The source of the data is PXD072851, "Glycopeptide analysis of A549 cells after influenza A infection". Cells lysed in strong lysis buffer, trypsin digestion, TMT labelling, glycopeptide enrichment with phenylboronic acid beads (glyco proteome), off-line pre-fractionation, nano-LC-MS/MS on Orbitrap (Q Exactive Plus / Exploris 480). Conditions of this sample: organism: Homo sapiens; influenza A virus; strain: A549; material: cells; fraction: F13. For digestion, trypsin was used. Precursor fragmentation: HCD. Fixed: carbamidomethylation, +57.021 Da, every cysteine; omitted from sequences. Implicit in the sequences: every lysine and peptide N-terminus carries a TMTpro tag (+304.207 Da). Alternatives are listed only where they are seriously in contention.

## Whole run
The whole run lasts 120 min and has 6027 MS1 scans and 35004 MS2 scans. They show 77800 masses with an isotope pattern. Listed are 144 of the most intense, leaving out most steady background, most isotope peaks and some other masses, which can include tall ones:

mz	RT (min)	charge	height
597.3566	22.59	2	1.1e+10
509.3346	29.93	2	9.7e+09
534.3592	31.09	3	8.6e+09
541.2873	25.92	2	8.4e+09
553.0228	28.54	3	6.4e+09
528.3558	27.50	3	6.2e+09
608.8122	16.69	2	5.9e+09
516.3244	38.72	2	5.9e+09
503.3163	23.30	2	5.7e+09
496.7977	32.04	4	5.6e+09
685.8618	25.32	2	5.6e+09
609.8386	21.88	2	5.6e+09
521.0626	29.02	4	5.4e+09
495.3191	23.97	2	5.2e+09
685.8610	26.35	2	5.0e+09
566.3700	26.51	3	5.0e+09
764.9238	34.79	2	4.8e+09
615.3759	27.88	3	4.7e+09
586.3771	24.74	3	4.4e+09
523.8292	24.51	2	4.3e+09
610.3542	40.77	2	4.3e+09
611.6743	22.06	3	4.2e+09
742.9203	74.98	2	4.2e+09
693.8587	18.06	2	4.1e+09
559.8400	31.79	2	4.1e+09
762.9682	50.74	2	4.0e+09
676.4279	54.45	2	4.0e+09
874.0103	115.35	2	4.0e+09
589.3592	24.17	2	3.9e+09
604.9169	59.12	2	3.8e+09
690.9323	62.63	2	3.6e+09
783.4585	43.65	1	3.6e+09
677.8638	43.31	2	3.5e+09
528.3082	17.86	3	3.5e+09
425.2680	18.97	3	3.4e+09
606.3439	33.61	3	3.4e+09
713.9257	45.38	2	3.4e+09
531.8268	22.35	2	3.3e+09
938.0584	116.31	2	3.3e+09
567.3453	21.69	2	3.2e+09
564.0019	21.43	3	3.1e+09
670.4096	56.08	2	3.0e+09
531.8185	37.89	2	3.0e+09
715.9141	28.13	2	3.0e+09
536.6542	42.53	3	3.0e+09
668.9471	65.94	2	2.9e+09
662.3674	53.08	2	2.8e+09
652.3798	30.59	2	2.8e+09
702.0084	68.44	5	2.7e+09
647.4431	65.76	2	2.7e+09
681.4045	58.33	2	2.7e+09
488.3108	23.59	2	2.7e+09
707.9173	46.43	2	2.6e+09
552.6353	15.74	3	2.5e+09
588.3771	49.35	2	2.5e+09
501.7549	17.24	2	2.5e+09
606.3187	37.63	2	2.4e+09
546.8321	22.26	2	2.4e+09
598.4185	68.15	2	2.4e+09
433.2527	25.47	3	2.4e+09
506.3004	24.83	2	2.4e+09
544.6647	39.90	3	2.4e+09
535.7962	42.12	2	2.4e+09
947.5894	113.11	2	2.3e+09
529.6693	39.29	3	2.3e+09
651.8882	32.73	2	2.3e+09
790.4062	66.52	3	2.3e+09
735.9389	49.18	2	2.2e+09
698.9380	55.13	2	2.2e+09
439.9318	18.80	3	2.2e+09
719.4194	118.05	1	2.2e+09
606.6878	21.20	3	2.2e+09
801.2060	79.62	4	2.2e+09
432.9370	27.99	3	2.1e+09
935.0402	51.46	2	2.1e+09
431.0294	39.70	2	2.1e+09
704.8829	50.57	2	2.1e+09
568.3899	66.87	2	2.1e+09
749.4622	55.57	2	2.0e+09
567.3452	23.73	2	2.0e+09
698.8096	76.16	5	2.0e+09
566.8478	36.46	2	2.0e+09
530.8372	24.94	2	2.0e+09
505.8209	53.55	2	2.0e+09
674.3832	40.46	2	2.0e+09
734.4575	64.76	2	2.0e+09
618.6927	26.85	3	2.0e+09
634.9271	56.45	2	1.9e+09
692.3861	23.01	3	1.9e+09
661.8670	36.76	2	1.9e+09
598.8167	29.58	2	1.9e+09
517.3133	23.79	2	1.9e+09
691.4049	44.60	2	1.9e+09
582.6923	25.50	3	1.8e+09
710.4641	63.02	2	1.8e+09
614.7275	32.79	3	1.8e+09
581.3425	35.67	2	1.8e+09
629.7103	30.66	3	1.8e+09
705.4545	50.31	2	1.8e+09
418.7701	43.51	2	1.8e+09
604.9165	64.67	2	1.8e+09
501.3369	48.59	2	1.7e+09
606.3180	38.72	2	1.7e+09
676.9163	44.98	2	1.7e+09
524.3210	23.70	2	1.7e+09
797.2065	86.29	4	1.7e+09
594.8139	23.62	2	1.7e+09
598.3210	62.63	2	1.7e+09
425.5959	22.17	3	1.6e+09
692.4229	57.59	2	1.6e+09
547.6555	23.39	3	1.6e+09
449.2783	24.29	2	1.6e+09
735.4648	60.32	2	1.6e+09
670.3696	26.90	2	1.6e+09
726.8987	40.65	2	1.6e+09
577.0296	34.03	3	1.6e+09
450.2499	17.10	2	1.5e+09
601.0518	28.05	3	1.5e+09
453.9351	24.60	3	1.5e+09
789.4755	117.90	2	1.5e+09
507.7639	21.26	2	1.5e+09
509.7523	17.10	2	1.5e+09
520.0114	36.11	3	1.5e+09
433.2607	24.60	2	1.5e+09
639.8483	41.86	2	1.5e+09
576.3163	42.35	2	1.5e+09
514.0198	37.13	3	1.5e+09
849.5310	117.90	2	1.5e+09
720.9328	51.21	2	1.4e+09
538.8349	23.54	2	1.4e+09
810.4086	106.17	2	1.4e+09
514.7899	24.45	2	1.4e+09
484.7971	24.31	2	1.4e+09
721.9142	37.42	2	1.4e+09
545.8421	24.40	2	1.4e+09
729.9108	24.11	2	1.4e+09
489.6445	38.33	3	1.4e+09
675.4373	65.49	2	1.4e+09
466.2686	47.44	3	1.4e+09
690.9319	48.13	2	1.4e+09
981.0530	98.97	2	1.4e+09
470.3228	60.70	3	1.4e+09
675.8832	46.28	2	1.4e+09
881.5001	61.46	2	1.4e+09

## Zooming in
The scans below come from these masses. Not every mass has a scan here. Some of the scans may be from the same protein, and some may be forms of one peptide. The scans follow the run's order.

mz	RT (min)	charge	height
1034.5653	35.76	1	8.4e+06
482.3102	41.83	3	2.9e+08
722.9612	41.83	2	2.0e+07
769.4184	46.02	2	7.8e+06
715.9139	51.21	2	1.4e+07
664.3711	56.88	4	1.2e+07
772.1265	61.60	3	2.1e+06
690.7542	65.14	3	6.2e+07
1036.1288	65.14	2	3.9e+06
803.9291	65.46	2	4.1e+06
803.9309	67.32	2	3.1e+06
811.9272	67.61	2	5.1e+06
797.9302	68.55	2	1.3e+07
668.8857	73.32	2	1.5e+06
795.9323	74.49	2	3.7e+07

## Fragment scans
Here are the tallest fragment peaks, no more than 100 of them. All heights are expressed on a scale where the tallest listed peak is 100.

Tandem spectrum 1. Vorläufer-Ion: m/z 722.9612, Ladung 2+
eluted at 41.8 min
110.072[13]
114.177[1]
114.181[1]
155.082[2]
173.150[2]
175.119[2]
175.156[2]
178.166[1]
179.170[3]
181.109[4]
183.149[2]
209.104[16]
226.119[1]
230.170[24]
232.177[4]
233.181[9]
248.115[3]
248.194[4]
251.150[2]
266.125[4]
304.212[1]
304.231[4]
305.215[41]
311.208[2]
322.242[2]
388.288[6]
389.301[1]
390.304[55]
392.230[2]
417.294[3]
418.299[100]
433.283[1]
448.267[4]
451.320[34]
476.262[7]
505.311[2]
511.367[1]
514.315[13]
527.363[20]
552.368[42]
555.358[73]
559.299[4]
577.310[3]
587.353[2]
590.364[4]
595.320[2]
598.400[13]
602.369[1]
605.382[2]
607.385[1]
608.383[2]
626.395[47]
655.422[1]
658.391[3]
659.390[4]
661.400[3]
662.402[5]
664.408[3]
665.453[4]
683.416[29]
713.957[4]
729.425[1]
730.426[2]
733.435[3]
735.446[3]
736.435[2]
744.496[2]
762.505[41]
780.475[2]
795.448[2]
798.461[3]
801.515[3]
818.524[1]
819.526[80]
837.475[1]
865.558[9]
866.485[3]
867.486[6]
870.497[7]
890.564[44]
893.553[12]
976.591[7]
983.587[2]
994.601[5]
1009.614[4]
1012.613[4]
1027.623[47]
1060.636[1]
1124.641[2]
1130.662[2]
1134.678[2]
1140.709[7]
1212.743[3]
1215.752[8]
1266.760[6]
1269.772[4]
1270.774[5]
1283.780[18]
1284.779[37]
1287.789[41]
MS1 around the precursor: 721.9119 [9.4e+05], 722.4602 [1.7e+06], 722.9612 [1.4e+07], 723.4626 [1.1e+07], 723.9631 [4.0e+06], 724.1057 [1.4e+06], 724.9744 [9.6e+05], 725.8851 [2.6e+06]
Candidate sequences:
* IHAGPITK (0.99)
Source protein: 26S proteasome regulatory subunit 10B (PSMC6, P62333)
Marked peaks:
451.320 → y1
552.368 → y2
665.453 → y3
762.505 → y4
819.526 → y5
890.564 → y6
1027.623 → y7
514.315 → y7++
418.299 → b1
555.358 → b2
626.395 → b3
683.416 → b4
780.475 → b5
893.553 → b6
994.601 → b7
744.496 → y4-H2O
801.515 → y5-H2O
1009.614 → y7-H2O
505.311 → y7-H2O++
608.383 → b3-H2O
976.591 → b7-H2O
390.304 → a1
527.363 → a2
598.400 → a3
655.422 → a4
865.558 → a6
713.957 → p-H2O++
155.082 → int. GP
181.109 → int. HA-CO
209.104 → int. HA
226.119 → int. AGP
266.125 → int. HAG
110.072 → Imm-H
305.215 → cleaved tag

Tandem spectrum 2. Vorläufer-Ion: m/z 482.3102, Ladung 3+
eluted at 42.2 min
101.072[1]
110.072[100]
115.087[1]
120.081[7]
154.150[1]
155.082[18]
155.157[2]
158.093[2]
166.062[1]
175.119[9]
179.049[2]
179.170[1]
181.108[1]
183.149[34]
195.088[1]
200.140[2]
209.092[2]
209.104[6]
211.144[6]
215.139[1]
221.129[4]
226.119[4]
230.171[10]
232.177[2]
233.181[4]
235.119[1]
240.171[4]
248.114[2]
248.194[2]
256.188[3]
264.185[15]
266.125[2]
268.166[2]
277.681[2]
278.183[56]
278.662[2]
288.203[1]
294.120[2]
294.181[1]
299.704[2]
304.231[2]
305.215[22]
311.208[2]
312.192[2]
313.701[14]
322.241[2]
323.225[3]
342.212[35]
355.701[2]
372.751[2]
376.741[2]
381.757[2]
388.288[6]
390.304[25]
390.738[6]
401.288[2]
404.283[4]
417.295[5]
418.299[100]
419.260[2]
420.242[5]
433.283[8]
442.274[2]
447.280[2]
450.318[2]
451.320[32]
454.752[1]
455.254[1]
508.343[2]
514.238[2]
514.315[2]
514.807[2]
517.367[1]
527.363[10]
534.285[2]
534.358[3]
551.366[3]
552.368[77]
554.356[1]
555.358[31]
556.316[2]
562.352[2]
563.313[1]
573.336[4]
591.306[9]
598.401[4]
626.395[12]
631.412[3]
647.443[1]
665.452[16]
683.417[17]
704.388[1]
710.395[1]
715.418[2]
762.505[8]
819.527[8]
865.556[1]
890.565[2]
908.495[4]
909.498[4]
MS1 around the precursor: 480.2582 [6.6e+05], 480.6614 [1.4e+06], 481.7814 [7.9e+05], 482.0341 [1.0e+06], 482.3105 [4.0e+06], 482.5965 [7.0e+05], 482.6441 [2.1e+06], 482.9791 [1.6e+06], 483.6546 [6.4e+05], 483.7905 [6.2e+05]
The same neutral mass as scan 1, in a different charge state and at about the same time. The peaks in common include that scan's b4, y1, y2, y3, y4, y5, y6 and y7++.
Candidate sequences:
* IHAGPITK (0.99)
Source protein: 26S proteasome regulatory subunit 10B (PSMC6, P62333)
Marked peaks:
451.320 → y1
552.368 → y2
665.452 → y3
762.505 → y4
381.757 → y4++
819.527 → y5
890.565 → y6
514.315 → y7++
418.299 → b1
555.358 → b2
278.183 → b2++
626.395 → b3
313.701 → b3++
683.417 → b4
342.212 → b4++
390.738 → b5++
447.280 → b6++
534.358 → y2-H2O
647.443 → y3-H2O
372.751 → y4-H2O++
390.304 → a1
527.363 → a2
598.401 → a3
155.082 → int. GP
181.108 → int. HA-CO
183.149 → int. PI-CO
209.104 → int. HA
211.144 → int. PI
215.139 → int. IT
226.119 → int. AGP
266.125 → int. HAG
268.166 → int. GPI
294.181 → int. PIT-H2O
312.192 → int. PIT
110.072 → Imm-H
305.215 → cleaved tag

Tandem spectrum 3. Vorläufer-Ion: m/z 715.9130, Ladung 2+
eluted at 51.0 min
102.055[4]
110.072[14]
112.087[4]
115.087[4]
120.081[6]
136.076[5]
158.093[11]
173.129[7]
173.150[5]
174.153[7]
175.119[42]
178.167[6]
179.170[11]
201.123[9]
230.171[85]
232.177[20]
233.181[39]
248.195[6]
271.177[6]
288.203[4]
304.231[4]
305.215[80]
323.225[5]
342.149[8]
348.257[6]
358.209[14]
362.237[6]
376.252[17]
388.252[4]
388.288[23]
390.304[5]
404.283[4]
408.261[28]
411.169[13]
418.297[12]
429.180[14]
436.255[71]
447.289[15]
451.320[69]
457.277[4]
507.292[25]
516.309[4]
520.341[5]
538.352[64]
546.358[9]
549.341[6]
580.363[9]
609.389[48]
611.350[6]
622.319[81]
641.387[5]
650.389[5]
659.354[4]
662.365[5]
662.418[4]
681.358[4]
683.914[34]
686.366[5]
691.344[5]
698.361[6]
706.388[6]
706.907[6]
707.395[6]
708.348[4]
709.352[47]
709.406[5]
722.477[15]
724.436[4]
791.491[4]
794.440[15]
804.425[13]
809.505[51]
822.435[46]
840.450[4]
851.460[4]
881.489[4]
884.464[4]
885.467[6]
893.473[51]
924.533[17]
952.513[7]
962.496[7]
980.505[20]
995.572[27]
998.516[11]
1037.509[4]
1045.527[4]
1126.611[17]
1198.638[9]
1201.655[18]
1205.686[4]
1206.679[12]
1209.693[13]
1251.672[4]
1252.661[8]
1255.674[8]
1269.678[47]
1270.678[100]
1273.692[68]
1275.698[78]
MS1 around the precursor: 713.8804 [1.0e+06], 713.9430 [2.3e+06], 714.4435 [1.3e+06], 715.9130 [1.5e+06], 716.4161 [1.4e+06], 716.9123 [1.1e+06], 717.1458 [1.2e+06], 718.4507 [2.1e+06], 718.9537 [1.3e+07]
Candidate sequences:
* MADSLASK (0.99)
Source protein: BET1-like protein (BET1L, Q9NYM9)
Marked peaks:
451.320 → y1
538.352 → y2
609.389 → y3
722.477 → y4
809.505 → y5
924.533 → y6
995.572 → y7
436.255 → b1
507.292 → b2
622.319 → b3
709.352 → b4
822.435 → b5
893.473 → b6
980.505 → b7
520.341 → y2-H2O
791.491 → y5-H2O
691.344 → b4-H2O
804.425 → b5-H2O
962.496 → b7-H2O
408.261 → a1
681.358 → a4
794.440 → a5
952.513 → a7
706.907 → p-H2O++
707.395 → p-NH3++
305.215 → cleaved tag

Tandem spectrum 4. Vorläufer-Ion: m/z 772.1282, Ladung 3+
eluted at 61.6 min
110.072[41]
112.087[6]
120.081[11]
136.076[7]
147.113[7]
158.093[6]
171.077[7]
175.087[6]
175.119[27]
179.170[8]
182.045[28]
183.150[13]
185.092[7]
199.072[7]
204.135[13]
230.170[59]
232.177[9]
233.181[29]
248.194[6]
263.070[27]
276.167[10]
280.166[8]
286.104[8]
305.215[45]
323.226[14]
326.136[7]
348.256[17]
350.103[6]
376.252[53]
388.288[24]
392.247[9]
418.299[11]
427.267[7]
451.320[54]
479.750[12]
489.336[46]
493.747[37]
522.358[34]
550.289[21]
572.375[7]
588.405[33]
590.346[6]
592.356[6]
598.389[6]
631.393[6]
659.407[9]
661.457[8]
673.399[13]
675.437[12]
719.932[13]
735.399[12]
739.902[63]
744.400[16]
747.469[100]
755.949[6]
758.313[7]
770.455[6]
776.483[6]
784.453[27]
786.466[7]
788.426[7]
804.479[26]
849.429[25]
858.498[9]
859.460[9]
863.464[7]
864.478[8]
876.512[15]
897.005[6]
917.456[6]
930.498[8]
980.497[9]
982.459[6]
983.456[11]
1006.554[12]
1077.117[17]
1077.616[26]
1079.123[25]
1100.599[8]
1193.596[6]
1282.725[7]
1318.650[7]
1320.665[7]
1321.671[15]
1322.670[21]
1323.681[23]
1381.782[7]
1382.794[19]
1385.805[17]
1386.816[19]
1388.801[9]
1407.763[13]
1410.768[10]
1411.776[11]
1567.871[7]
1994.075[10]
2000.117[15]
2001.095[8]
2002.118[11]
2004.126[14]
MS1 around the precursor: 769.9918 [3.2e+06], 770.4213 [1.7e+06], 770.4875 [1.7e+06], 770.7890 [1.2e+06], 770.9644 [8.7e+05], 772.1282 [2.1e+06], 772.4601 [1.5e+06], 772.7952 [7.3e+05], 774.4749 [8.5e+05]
Candidate sequences: not identified

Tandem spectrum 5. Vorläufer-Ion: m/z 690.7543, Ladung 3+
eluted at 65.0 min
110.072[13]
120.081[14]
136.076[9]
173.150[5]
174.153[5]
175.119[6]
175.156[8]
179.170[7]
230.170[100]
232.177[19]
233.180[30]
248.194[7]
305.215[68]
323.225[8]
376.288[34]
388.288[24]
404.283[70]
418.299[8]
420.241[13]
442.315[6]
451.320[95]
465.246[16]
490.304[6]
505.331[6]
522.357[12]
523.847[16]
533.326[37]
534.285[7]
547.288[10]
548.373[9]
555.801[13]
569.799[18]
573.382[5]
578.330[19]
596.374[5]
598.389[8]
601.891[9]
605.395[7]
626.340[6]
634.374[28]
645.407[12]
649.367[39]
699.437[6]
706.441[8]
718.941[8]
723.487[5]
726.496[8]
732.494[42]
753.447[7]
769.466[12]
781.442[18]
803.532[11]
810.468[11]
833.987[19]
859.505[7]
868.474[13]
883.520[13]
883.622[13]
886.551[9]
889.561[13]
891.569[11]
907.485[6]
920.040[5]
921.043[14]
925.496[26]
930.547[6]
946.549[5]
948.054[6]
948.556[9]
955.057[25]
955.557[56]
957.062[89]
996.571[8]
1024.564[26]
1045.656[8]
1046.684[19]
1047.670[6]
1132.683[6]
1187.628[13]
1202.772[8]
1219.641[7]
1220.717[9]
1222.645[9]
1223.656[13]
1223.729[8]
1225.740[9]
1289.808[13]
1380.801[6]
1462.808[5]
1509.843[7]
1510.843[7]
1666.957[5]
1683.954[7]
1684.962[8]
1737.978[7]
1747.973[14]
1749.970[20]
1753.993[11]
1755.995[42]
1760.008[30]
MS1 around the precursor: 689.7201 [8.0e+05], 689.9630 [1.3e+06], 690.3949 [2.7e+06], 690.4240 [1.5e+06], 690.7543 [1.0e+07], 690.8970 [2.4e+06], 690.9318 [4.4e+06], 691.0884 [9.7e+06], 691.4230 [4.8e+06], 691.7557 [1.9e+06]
Candidate sequences:
* VETFSGVYKK (0.99)
Source protein: Small ribosomal subunit protein eS7 (RPS7, P62081)
Marked peaks:
451.320 → y1
883.622 → y2
442.315 → y2++
1046.684 → y3
523.847 → y3++
573.382 → y4++
1202.772 → y5
601.891 → y5++
1289.808 → y6
645.407 → y6++
718.941 → y7++
769.466 → y8++
1666.957 → y9
833.987 → y9++
404.283 → b1
533.326 → b2
634.374 → b3
781.442 → b4
868.474 → b5
925.496 → b6
1024.564 → b7
1187.628 → b8
810.468 → b9++
907.485 → b6-H2O
376.288 → a1
505.331 → a2
753.447 → a4
996.571 → a7
120.081 → Imm-F
136.076 → Imm-Y
305.215 → cleaved tag

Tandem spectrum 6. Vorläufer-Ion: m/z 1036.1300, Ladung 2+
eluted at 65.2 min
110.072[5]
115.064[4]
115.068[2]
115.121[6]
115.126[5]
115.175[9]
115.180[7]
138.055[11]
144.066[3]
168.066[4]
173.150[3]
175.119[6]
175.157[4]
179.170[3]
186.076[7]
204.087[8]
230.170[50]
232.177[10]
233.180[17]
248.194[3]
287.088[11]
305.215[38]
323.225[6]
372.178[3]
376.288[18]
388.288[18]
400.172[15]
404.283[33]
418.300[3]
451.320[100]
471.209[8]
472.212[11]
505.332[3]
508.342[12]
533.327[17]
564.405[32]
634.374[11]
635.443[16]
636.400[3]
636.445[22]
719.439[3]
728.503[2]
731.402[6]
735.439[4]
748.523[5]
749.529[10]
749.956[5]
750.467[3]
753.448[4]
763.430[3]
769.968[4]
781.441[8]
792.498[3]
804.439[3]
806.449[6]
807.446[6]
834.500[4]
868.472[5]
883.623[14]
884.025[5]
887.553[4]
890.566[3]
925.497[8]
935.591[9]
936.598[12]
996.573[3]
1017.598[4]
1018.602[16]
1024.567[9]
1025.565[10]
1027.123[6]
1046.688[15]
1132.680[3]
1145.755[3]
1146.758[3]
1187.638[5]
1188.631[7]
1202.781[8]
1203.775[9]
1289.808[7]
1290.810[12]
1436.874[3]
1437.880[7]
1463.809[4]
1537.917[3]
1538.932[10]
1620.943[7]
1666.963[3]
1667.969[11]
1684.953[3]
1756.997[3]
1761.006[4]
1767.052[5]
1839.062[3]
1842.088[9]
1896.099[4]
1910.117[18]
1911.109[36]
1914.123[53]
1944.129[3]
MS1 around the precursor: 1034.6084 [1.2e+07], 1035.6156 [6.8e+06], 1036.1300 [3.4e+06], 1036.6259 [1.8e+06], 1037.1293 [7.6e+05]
Candidate sequences:
* VETFSGVYKK isolated at M+1 (0.99)
Source protein: Small ribosomal subunit protein eS7 (RPS7, P62081)
Marked peaks:
451.320 → y1
883.623 → y2
1046.688 → y3
1145.755 → y4
1202.781 → y5
1289.808 → y6
1436.874 → y7
1537.917 → y8
1666.963 → y9
404.283 → b1
533.327 → b2
634.374 → b3
781.441 → b4
868.472 → b5
925.497 → b6
1024.567 → b7
1187.638 → b8
636.400 → y6-H2O++
763.430 → b4-H2O
376.288 → a1
505.332 → a2
753.448 → a4
996.573 → a7
1027.123 → p-NH3++
305.215 → cleaved tag
1025.565 → b7 isotope
1146.758 → y4 isotope
1188.631 → b8 isotope
1203.775 → y5 isotope
1290.810 → y6 isotope
1437.880 → y7 isotope
1538.932 → y8 isotope
1667.969 → y9 isotope

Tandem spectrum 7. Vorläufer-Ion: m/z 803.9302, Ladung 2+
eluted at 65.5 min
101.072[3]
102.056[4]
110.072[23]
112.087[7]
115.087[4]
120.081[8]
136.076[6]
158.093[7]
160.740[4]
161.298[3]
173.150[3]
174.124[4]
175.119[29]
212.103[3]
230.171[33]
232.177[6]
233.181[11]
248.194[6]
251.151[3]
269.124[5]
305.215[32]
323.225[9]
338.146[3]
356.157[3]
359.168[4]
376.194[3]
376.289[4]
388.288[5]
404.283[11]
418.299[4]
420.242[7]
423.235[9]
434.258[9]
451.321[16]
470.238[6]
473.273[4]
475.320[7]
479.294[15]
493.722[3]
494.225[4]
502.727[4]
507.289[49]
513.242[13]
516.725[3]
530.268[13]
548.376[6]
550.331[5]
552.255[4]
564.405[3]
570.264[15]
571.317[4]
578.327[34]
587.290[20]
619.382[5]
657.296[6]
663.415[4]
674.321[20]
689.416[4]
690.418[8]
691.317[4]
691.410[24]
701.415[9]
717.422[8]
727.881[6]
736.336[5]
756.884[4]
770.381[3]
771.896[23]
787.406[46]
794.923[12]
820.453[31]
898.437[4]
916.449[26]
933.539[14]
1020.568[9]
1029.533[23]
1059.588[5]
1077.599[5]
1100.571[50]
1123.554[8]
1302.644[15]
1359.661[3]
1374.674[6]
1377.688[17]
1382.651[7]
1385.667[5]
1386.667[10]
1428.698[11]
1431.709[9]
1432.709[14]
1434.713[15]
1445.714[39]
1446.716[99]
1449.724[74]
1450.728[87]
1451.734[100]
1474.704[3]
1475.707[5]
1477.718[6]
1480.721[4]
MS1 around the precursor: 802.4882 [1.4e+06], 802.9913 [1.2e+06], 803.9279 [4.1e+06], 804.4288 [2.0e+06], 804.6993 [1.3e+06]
Candidate sequences:
* W(+15.99)AIELSGPGGGSR (0.90)
Source protein: ER membrane protein complex subunit 4 (EMC4, Q5J8M3)
Marked peaks:
175.119 → y1
376.194 → y4
530.268 → y6
587.290 → y7
674.321 → y8
787.406 → y9
916.449 → y10
1029.533 → y11
1100.571 → y12
507.289 → b1
578.327 → b2
691.410 → b3
820.453 → b4
933.539 → b5
1020.568 → b6
1077.599 → b7
158.093 → y1-NH3
359.168 → y4-NH3
513.242 → y6-NH3
570.264 → y7-NH3
657.296 → y8-NH3
770.381 → y9-NH3
898.437 → y10-H2O
1059.588 → b7-H2O
479.294 → a1
550.331 → a2
663.415 → a3
794.923 → p-H2O++
212.103 → int. GPG
269.124 → int. GPGG
356.157 → int. PGGGS
102.056 → Imm-E
112.087 → Imm-R-NH3
305.215 → cleaved tag

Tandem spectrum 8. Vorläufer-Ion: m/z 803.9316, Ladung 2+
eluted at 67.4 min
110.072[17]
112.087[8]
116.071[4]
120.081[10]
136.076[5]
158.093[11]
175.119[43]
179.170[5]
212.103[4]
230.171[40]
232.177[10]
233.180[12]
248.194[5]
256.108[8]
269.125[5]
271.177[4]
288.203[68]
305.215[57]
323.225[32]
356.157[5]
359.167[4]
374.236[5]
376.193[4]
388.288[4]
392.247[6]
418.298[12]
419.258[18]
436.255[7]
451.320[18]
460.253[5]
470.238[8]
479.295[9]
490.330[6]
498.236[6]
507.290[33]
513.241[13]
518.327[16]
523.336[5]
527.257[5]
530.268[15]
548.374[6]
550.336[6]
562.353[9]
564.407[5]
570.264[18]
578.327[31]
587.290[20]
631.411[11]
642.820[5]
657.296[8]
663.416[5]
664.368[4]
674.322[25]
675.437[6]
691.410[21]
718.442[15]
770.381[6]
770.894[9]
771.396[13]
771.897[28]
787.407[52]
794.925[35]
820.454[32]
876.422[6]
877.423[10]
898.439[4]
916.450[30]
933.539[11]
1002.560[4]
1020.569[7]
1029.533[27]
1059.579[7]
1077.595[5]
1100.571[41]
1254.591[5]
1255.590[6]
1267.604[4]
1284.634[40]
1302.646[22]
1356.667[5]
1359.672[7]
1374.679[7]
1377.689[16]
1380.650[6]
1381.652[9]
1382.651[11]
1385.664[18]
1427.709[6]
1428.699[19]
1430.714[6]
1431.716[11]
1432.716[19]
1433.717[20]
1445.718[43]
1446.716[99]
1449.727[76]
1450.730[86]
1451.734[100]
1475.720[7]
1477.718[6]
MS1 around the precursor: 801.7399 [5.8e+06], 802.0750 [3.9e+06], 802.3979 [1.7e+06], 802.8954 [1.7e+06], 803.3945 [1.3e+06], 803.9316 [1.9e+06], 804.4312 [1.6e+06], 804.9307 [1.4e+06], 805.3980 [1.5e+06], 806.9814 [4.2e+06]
The same precursor as scan 7, but 2 min later. The peaks in common include scan 7's y4, y6, y7, y8, y9, y10, y11 and y12.
Candidate sequences:
* W(+15.99)AIELSGPGGGSR (0.90)
Source protein: ER membrane protein complex subunit 4 (EMC4, Q5J8M3)
Marked peaks:
175.119 → y1
376.193 → y4
530.268 → y6
587.290 → y7
674.322 → y8
787.407 → y9
916.450 → y10
1029.533 → y11
1100.571 → y12
507.290 → b1
578.327 → b2
691.410 → b3
820.454 → b4
933.539 → b5
1020.569 → b6
1077.595 → b7
158.093 → y1-NH3
359.167 → y4-NH3
513.241 → y6-NH3
570.264 → y7-NH3
657.296 → y8-NH3
770.381 → y9-NH3
898.439 → y10-H2O
1002.560 → b6-H2O
1059.579 → b7-H2O
479.295 → a1
550.336 → a2
663.416 → a3
794.925 → p-H2O++
212.103 → int. GPG
269.125 → int. GPGG
356.157 → int. PGGGS
112.087 → Imm-R-NH3
305.215 → cleaved tag

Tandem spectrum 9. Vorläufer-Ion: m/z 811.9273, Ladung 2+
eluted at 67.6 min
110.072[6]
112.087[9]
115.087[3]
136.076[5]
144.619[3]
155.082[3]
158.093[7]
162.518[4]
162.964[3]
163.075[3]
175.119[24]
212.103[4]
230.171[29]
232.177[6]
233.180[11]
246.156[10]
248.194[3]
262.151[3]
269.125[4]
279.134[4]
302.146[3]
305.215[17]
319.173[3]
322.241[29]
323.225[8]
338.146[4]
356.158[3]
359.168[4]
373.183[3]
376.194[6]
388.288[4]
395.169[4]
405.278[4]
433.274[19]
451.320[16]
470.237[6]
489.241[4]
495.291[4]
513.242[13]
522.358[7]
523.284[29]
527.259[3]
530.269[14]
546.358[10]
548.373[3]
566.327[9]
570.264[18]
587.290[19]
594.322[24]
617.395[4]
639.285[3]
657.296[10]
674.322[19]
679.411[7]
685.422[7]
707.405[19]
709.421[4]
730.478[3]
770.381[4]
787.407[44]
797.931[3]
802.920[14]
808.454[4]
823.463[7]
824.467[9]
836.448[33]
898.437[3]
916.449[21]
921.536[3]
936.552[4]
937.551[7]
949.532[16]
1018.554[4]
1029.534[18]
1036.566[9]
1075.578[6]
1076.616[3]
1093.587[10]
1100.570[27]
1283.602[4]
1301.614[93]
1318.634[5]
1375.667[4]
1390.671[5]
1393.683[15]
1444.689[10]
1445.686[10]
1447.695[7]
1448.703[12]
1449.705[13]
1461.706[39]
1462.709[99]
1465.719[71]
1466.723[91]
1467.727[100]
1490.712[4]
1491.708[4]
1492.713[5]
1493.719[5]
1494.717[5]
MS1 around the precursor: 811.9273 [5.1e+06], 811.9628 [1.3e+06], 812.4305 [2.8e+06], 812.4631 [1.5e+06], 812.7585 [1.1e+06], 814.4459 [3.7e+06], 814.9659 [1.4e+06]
Compared with scan 8, the neutral mass is about 15.99 Da heavier. The peaks in common include scan 8's y4, y6, y7, y8, y9, y10, y11 and y12. Moved by the same mass: that scan's b1 to 523.284, b2 to 594.322, b3 to 707.405, b4 to 836.448, b5 to 949.532.
Candidate sequences:
* W(+31.99)AIELSGPGGGSR (0.90)
Source protein: ER membrane protein complex subunit 4 (EMC4, Q5J8M3)
Marked peaks:
175.119 → y1
262.151 → y2
319.173 → y3
376.194 → y4
530.269 → y6
587.290 → y7
674.322 → y8
787.407 → y9
916.449 → y10
1029.534 → y11
1100.570 → y12
523.284 → b1
594.322 → b2
707.405 → b3
836.448 → b4
949.532 → b5
1036.566 → b6
1093.587 → b7
158.093 → y1-NH3
302.146 → y3-NH3
359.168 → y4-NH3
513.242 → y6-NH3
570.264 → y7-NH3
657.296 → y8-NH3
770.381 → y9-NH3
898.437 → y10-H2O
1018.554 → b6-H2O
1075.578 → b7-H2O
495.291 → a1
566.327 → a2
679.411 → a3
808.454 → a4
921.536 → a5
802.920 → p-H2O++
212.103 → int. GPG
269.125 → int. GPGG
356.158 → int. PGGGS
112.087 → Imm-R-NH3
305.215 → cleaved tag

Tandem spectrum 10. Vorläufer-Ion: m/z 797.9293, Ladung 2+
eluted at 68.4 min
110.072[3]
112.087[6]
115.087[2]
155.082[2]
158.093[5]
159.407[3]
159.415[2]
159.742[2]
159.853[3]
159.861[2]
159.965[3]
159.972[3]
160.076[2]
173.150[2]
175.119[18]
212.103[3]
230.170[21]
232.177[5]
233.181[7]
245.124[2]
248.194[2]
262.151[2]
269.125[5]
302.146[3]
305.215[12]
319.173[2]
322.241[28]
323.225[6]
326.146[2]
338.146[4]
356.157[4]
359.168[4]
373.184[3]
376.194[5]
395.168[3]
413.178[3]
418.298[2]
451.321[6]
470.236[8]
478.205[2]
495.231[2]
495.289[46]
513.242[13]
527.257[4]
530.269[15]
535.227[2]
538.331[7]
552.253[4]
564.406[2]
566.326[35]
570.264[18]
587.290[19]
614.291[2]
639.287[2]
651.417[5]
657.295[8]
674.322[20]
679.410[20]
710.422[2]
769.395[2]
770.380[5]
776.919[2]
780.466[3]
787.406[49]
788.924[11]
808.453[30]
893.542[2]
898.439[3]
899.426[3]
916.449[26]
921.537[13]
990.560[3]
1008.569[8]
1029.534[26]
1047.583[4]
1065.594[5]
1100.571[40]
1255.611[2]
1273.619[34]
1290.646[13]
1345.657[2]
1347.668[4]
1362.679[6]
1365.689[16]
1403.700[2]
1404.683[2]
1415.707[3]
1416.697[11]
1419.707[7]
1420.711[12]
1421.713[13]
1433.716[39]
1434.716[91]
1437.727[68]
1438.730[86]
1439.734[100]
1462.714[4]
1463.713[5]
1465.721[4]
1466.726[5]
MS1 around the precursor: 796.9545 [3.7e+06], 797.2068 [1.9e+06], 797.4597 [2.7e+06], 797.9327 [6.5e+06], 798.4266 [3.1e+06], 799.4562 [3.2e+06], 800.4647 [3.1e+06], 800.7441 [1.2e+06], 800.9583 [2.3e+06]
Compared with scan 7, the neutral mass is about 12.00 Da lighter. Shared peaks include that scan's y4, y6, y7, y8, y9, y10, y11 and y12. Moved by the same mass: that scan's b1 to 495.289, b2 to 566.326, b3 to 679.410, b4 to 808.453, b5 to 921.537.
Candidate sequences:
* W(+3.99)AIELSGPGGGSR (0.90)
Source protein: ER membrane protein complex subunit 4 (EMC4, Q5J8M3)
Marked peaks:
175.119 → y1
262.151 → y2
319.173 → y3
376.194 → y4
530.269 → y6
587.290 → y7
674.322 → y8
787.406 → y9
916.449 → y10
1029.534 → y11
1100.571 → y12
495.289 → b1
566.326 → b2
679.410 → b3
808.453 → b4
921.537 → b5
1008.569 → b6
1065.594 → b7
158.093 → y1-NH3
245.124 → y2-NH3
302.146 → y3-NH3
359.168 → y4-NH3
513.242 → y6-NH3
570.264 → y7-NH3
657.295 → y8-NH3
769.395 → y9-H2O
770.380 → y9-NH3
898.439 → y10-H2O
899.426 → y10-NH3
990.560 → b6-H2O
1047.583 → b7-H2O
538.331 → a2
651.417 → a3
893.542 → a5
788.924 → p-H2O++
155.082 → int. GP
212.103 → int. GPG
269.125 → int. GPGG
356.157 → int. PGGGS
112.087 → Imm-R-NH3
305.215 → cleaved tag

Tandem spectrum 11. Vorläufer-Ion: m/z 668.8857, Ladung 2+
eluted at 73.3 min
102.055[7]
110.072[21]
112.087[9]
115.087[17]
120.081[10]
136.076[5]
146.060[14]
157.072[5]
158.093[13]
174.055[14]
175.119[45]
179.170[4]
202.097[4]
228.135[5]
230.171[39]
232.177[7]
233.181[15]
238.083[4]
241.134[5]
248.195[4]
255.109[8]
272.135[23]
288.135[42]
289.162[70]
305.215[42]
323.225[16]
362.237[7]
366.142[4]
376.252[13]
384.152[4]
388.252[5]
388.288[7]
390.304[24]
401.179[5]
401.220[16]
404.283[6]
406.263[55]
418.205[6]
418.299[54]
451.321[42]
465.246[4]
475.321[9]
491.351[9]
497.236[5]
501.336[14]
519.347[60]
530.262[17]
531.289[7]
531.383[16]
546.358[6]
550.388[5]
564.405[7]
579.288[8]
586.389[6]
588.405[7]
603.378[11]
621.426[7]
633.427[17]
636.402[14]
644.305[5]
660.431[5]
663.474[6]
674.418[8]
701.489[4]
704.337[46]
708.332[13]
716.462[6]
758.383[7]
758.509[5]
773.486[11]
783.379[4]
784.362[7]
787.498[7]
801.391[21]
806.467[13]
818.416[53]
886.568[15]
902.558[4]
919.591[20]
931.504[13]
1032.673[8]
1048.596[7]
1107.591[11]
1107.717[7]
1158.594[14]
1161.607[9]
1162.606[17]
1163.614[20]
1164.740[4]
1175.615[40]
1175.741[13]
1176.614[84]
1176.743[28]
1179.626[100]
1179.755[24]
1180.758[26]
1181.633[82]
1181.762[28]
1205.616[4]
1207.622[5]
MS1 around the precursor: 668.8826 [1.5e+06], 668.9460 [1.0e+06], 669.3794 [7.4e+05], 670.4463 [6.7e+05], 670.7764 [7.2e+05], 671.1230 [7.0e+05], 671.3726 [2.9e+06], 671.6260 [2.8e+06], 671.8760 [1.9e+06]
Candidate sequences:
* TIPW(+3.99)LENR (0.90)
Source protein: Alpha-actinin-1 (ACTN1, P12814) (or a close relative)
Marked peaks:
175.119 → y1
289.162 → y2
418.205 → y3
531.289 → y4
818.416 → y6
931.504 → y7
406.263 → b1
519.347 → b2
806.467 → b4
1048.596 → b6
158.093 → y1-NH3
272.135 → y2-NH3
401.179 → y3-NH3
704.337 → y5-NH3
801.391 → y6-NH3
501.336 → b2-H2O
491.351 → a2
588.405 → a3
401.220 → int. IPW(+3.99)
530.262 → int. PW(+3.99)LE
644.305 → int. PW(+3.99)LEN
102.055 → Imm-E
112.087 → Imm-R-NH3
305.215 → cleaved tag

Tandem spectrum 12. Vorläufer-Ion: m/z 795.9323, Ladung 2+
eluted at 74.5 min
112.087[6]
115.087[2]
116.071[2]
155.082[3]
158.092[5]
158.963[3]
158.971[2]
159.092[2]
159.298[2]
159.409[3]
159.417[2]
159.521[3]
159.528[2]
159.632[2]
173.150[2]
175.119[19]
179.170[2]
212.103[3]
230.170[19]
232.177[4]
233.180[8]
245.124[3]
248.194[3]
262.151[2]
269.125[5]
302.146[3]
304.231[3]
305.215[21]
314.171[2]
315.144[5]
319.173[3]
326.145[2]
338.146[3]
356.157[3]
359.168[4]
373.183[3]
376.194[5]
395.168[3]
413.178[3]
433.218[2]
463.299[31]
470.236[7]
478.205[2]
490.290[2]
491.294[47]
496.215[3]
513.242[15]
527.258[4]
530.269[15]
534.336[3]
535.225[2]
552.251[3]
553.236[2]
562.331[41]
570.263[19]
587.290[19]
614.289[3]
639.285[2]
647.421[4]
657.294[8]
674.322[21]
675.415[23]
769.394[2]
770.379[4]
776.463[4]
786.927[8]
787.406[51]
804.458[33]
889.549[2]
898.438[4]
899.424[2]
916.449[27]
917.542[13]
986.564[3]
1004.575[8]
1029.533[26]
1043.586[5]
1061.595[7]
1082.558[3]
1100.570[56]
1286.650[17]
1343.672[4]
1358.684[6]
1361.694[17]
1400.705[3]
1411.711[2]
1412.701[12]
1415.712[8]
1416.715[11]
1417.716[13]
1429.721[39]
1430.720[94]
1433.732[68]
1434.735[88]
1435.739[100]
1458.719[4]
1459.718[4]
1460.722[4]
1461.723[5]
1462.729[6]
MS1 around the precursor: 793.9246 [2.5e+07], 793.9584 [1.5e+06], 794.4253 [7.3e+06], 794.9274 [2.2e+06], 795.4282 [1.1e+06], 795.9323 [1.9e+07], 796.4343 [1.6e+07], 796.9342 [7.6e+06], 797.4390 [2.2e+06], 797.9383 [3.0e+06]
Compared with scan 10, the neutral mass is about 3.99 Da lighter. The peaks in common include scan 10's y4, y6, y7, y8, y9, y10, y11 and y12. Moved by the same mass: scan 10's b1 to 491.294, b2 to 562.331, b3 to 675.415, b4 to 804.458, b5 to 917.542.
Candidate sequences:
* WAIELSGPGGGSR (0.99)
Source protein: ER membrane protein complex subunit 4 (EMC4, Q5J8M3)
Marked peaks:
175.119 → y1
262.151 → y2
319.173 → y3
376.194 → y4
433.218 → y5
530.269 → y6
587.290 → y7
674.322 → y8
787.406 → y9
916.449 → y10
1029.533 → y11
1100.570 → y12
491.294 → b1
562.331 → b2
675.415 → b3
804.458 → b4
917.542 → b5
1004.575 → b6
1061.595 → b7
158.092 → y1-NH3
245.124 → y2-NH3
302.146 → y3-NH3
359.168 → y4-NH3
513.242 → y6-NH3
570.263 → y7-NH3
657.294 → y8-NH3
769.394 → y9-H2O
770.379 → y9-NH3
898.438 → y10-H2O
899.424 → y10-NH3
1082.558 → y12-H2O
986.564 → b6-H2O
1043.586 → b7-H2O
463.299 → a1
534.336 → a2
647.421 → a3
776.463 → a4
889.549 → a5
786.927 → p-H2O++
155.082 → int. GP
212.103 → int. GPG
269.125 → int. GPGG
314.171 → int. AIE
356.157 → int. PGGGS
112.087 → Imm-R-NH3
159.092 → Imm-W
305.215 → cleaved tag

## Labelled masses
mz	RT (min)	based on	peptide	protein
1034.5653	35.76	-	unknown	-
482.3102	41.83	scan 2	IHAGPITK	PSMC6
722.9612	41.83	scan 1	IHAGPITK	PSMC6
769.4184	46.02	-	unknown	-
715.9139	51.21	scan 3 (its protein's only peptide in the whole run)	MADSLASK	BET1L (rests on one peptide)
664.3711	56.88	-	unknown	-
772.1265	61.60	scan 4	unknown	-
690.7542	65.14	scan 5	VETFSGVYKK	RPS7
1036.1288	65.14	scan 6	VETFSGVYKK isolated at M+1	RPS7
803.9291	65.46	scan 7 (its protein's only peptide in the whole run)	W(+15.99)AIELSGPGGGSR	EMC4 (rests on one peptide)
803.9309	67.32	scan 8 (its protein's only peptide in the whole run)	W(+15.99)AIELSGPGGGSR	EMC4 (rests on one peptide)
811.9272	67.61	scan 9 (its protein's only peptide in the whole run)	W(+31.99)AIELSGPGGGSR	EMC4 (rests on one peptide)
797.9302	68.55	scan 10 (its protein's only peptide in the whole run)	W(+3.99)AIELSGPGGGSR	EMC4 (rests on one peptide)
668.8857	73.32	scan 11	TIPW(+3.99)LENR	ACTN1 (or a close relative)
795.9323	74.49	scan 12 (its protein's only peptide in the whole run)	WAIELSGPGGGSR	EMC4 (rests on one peptide)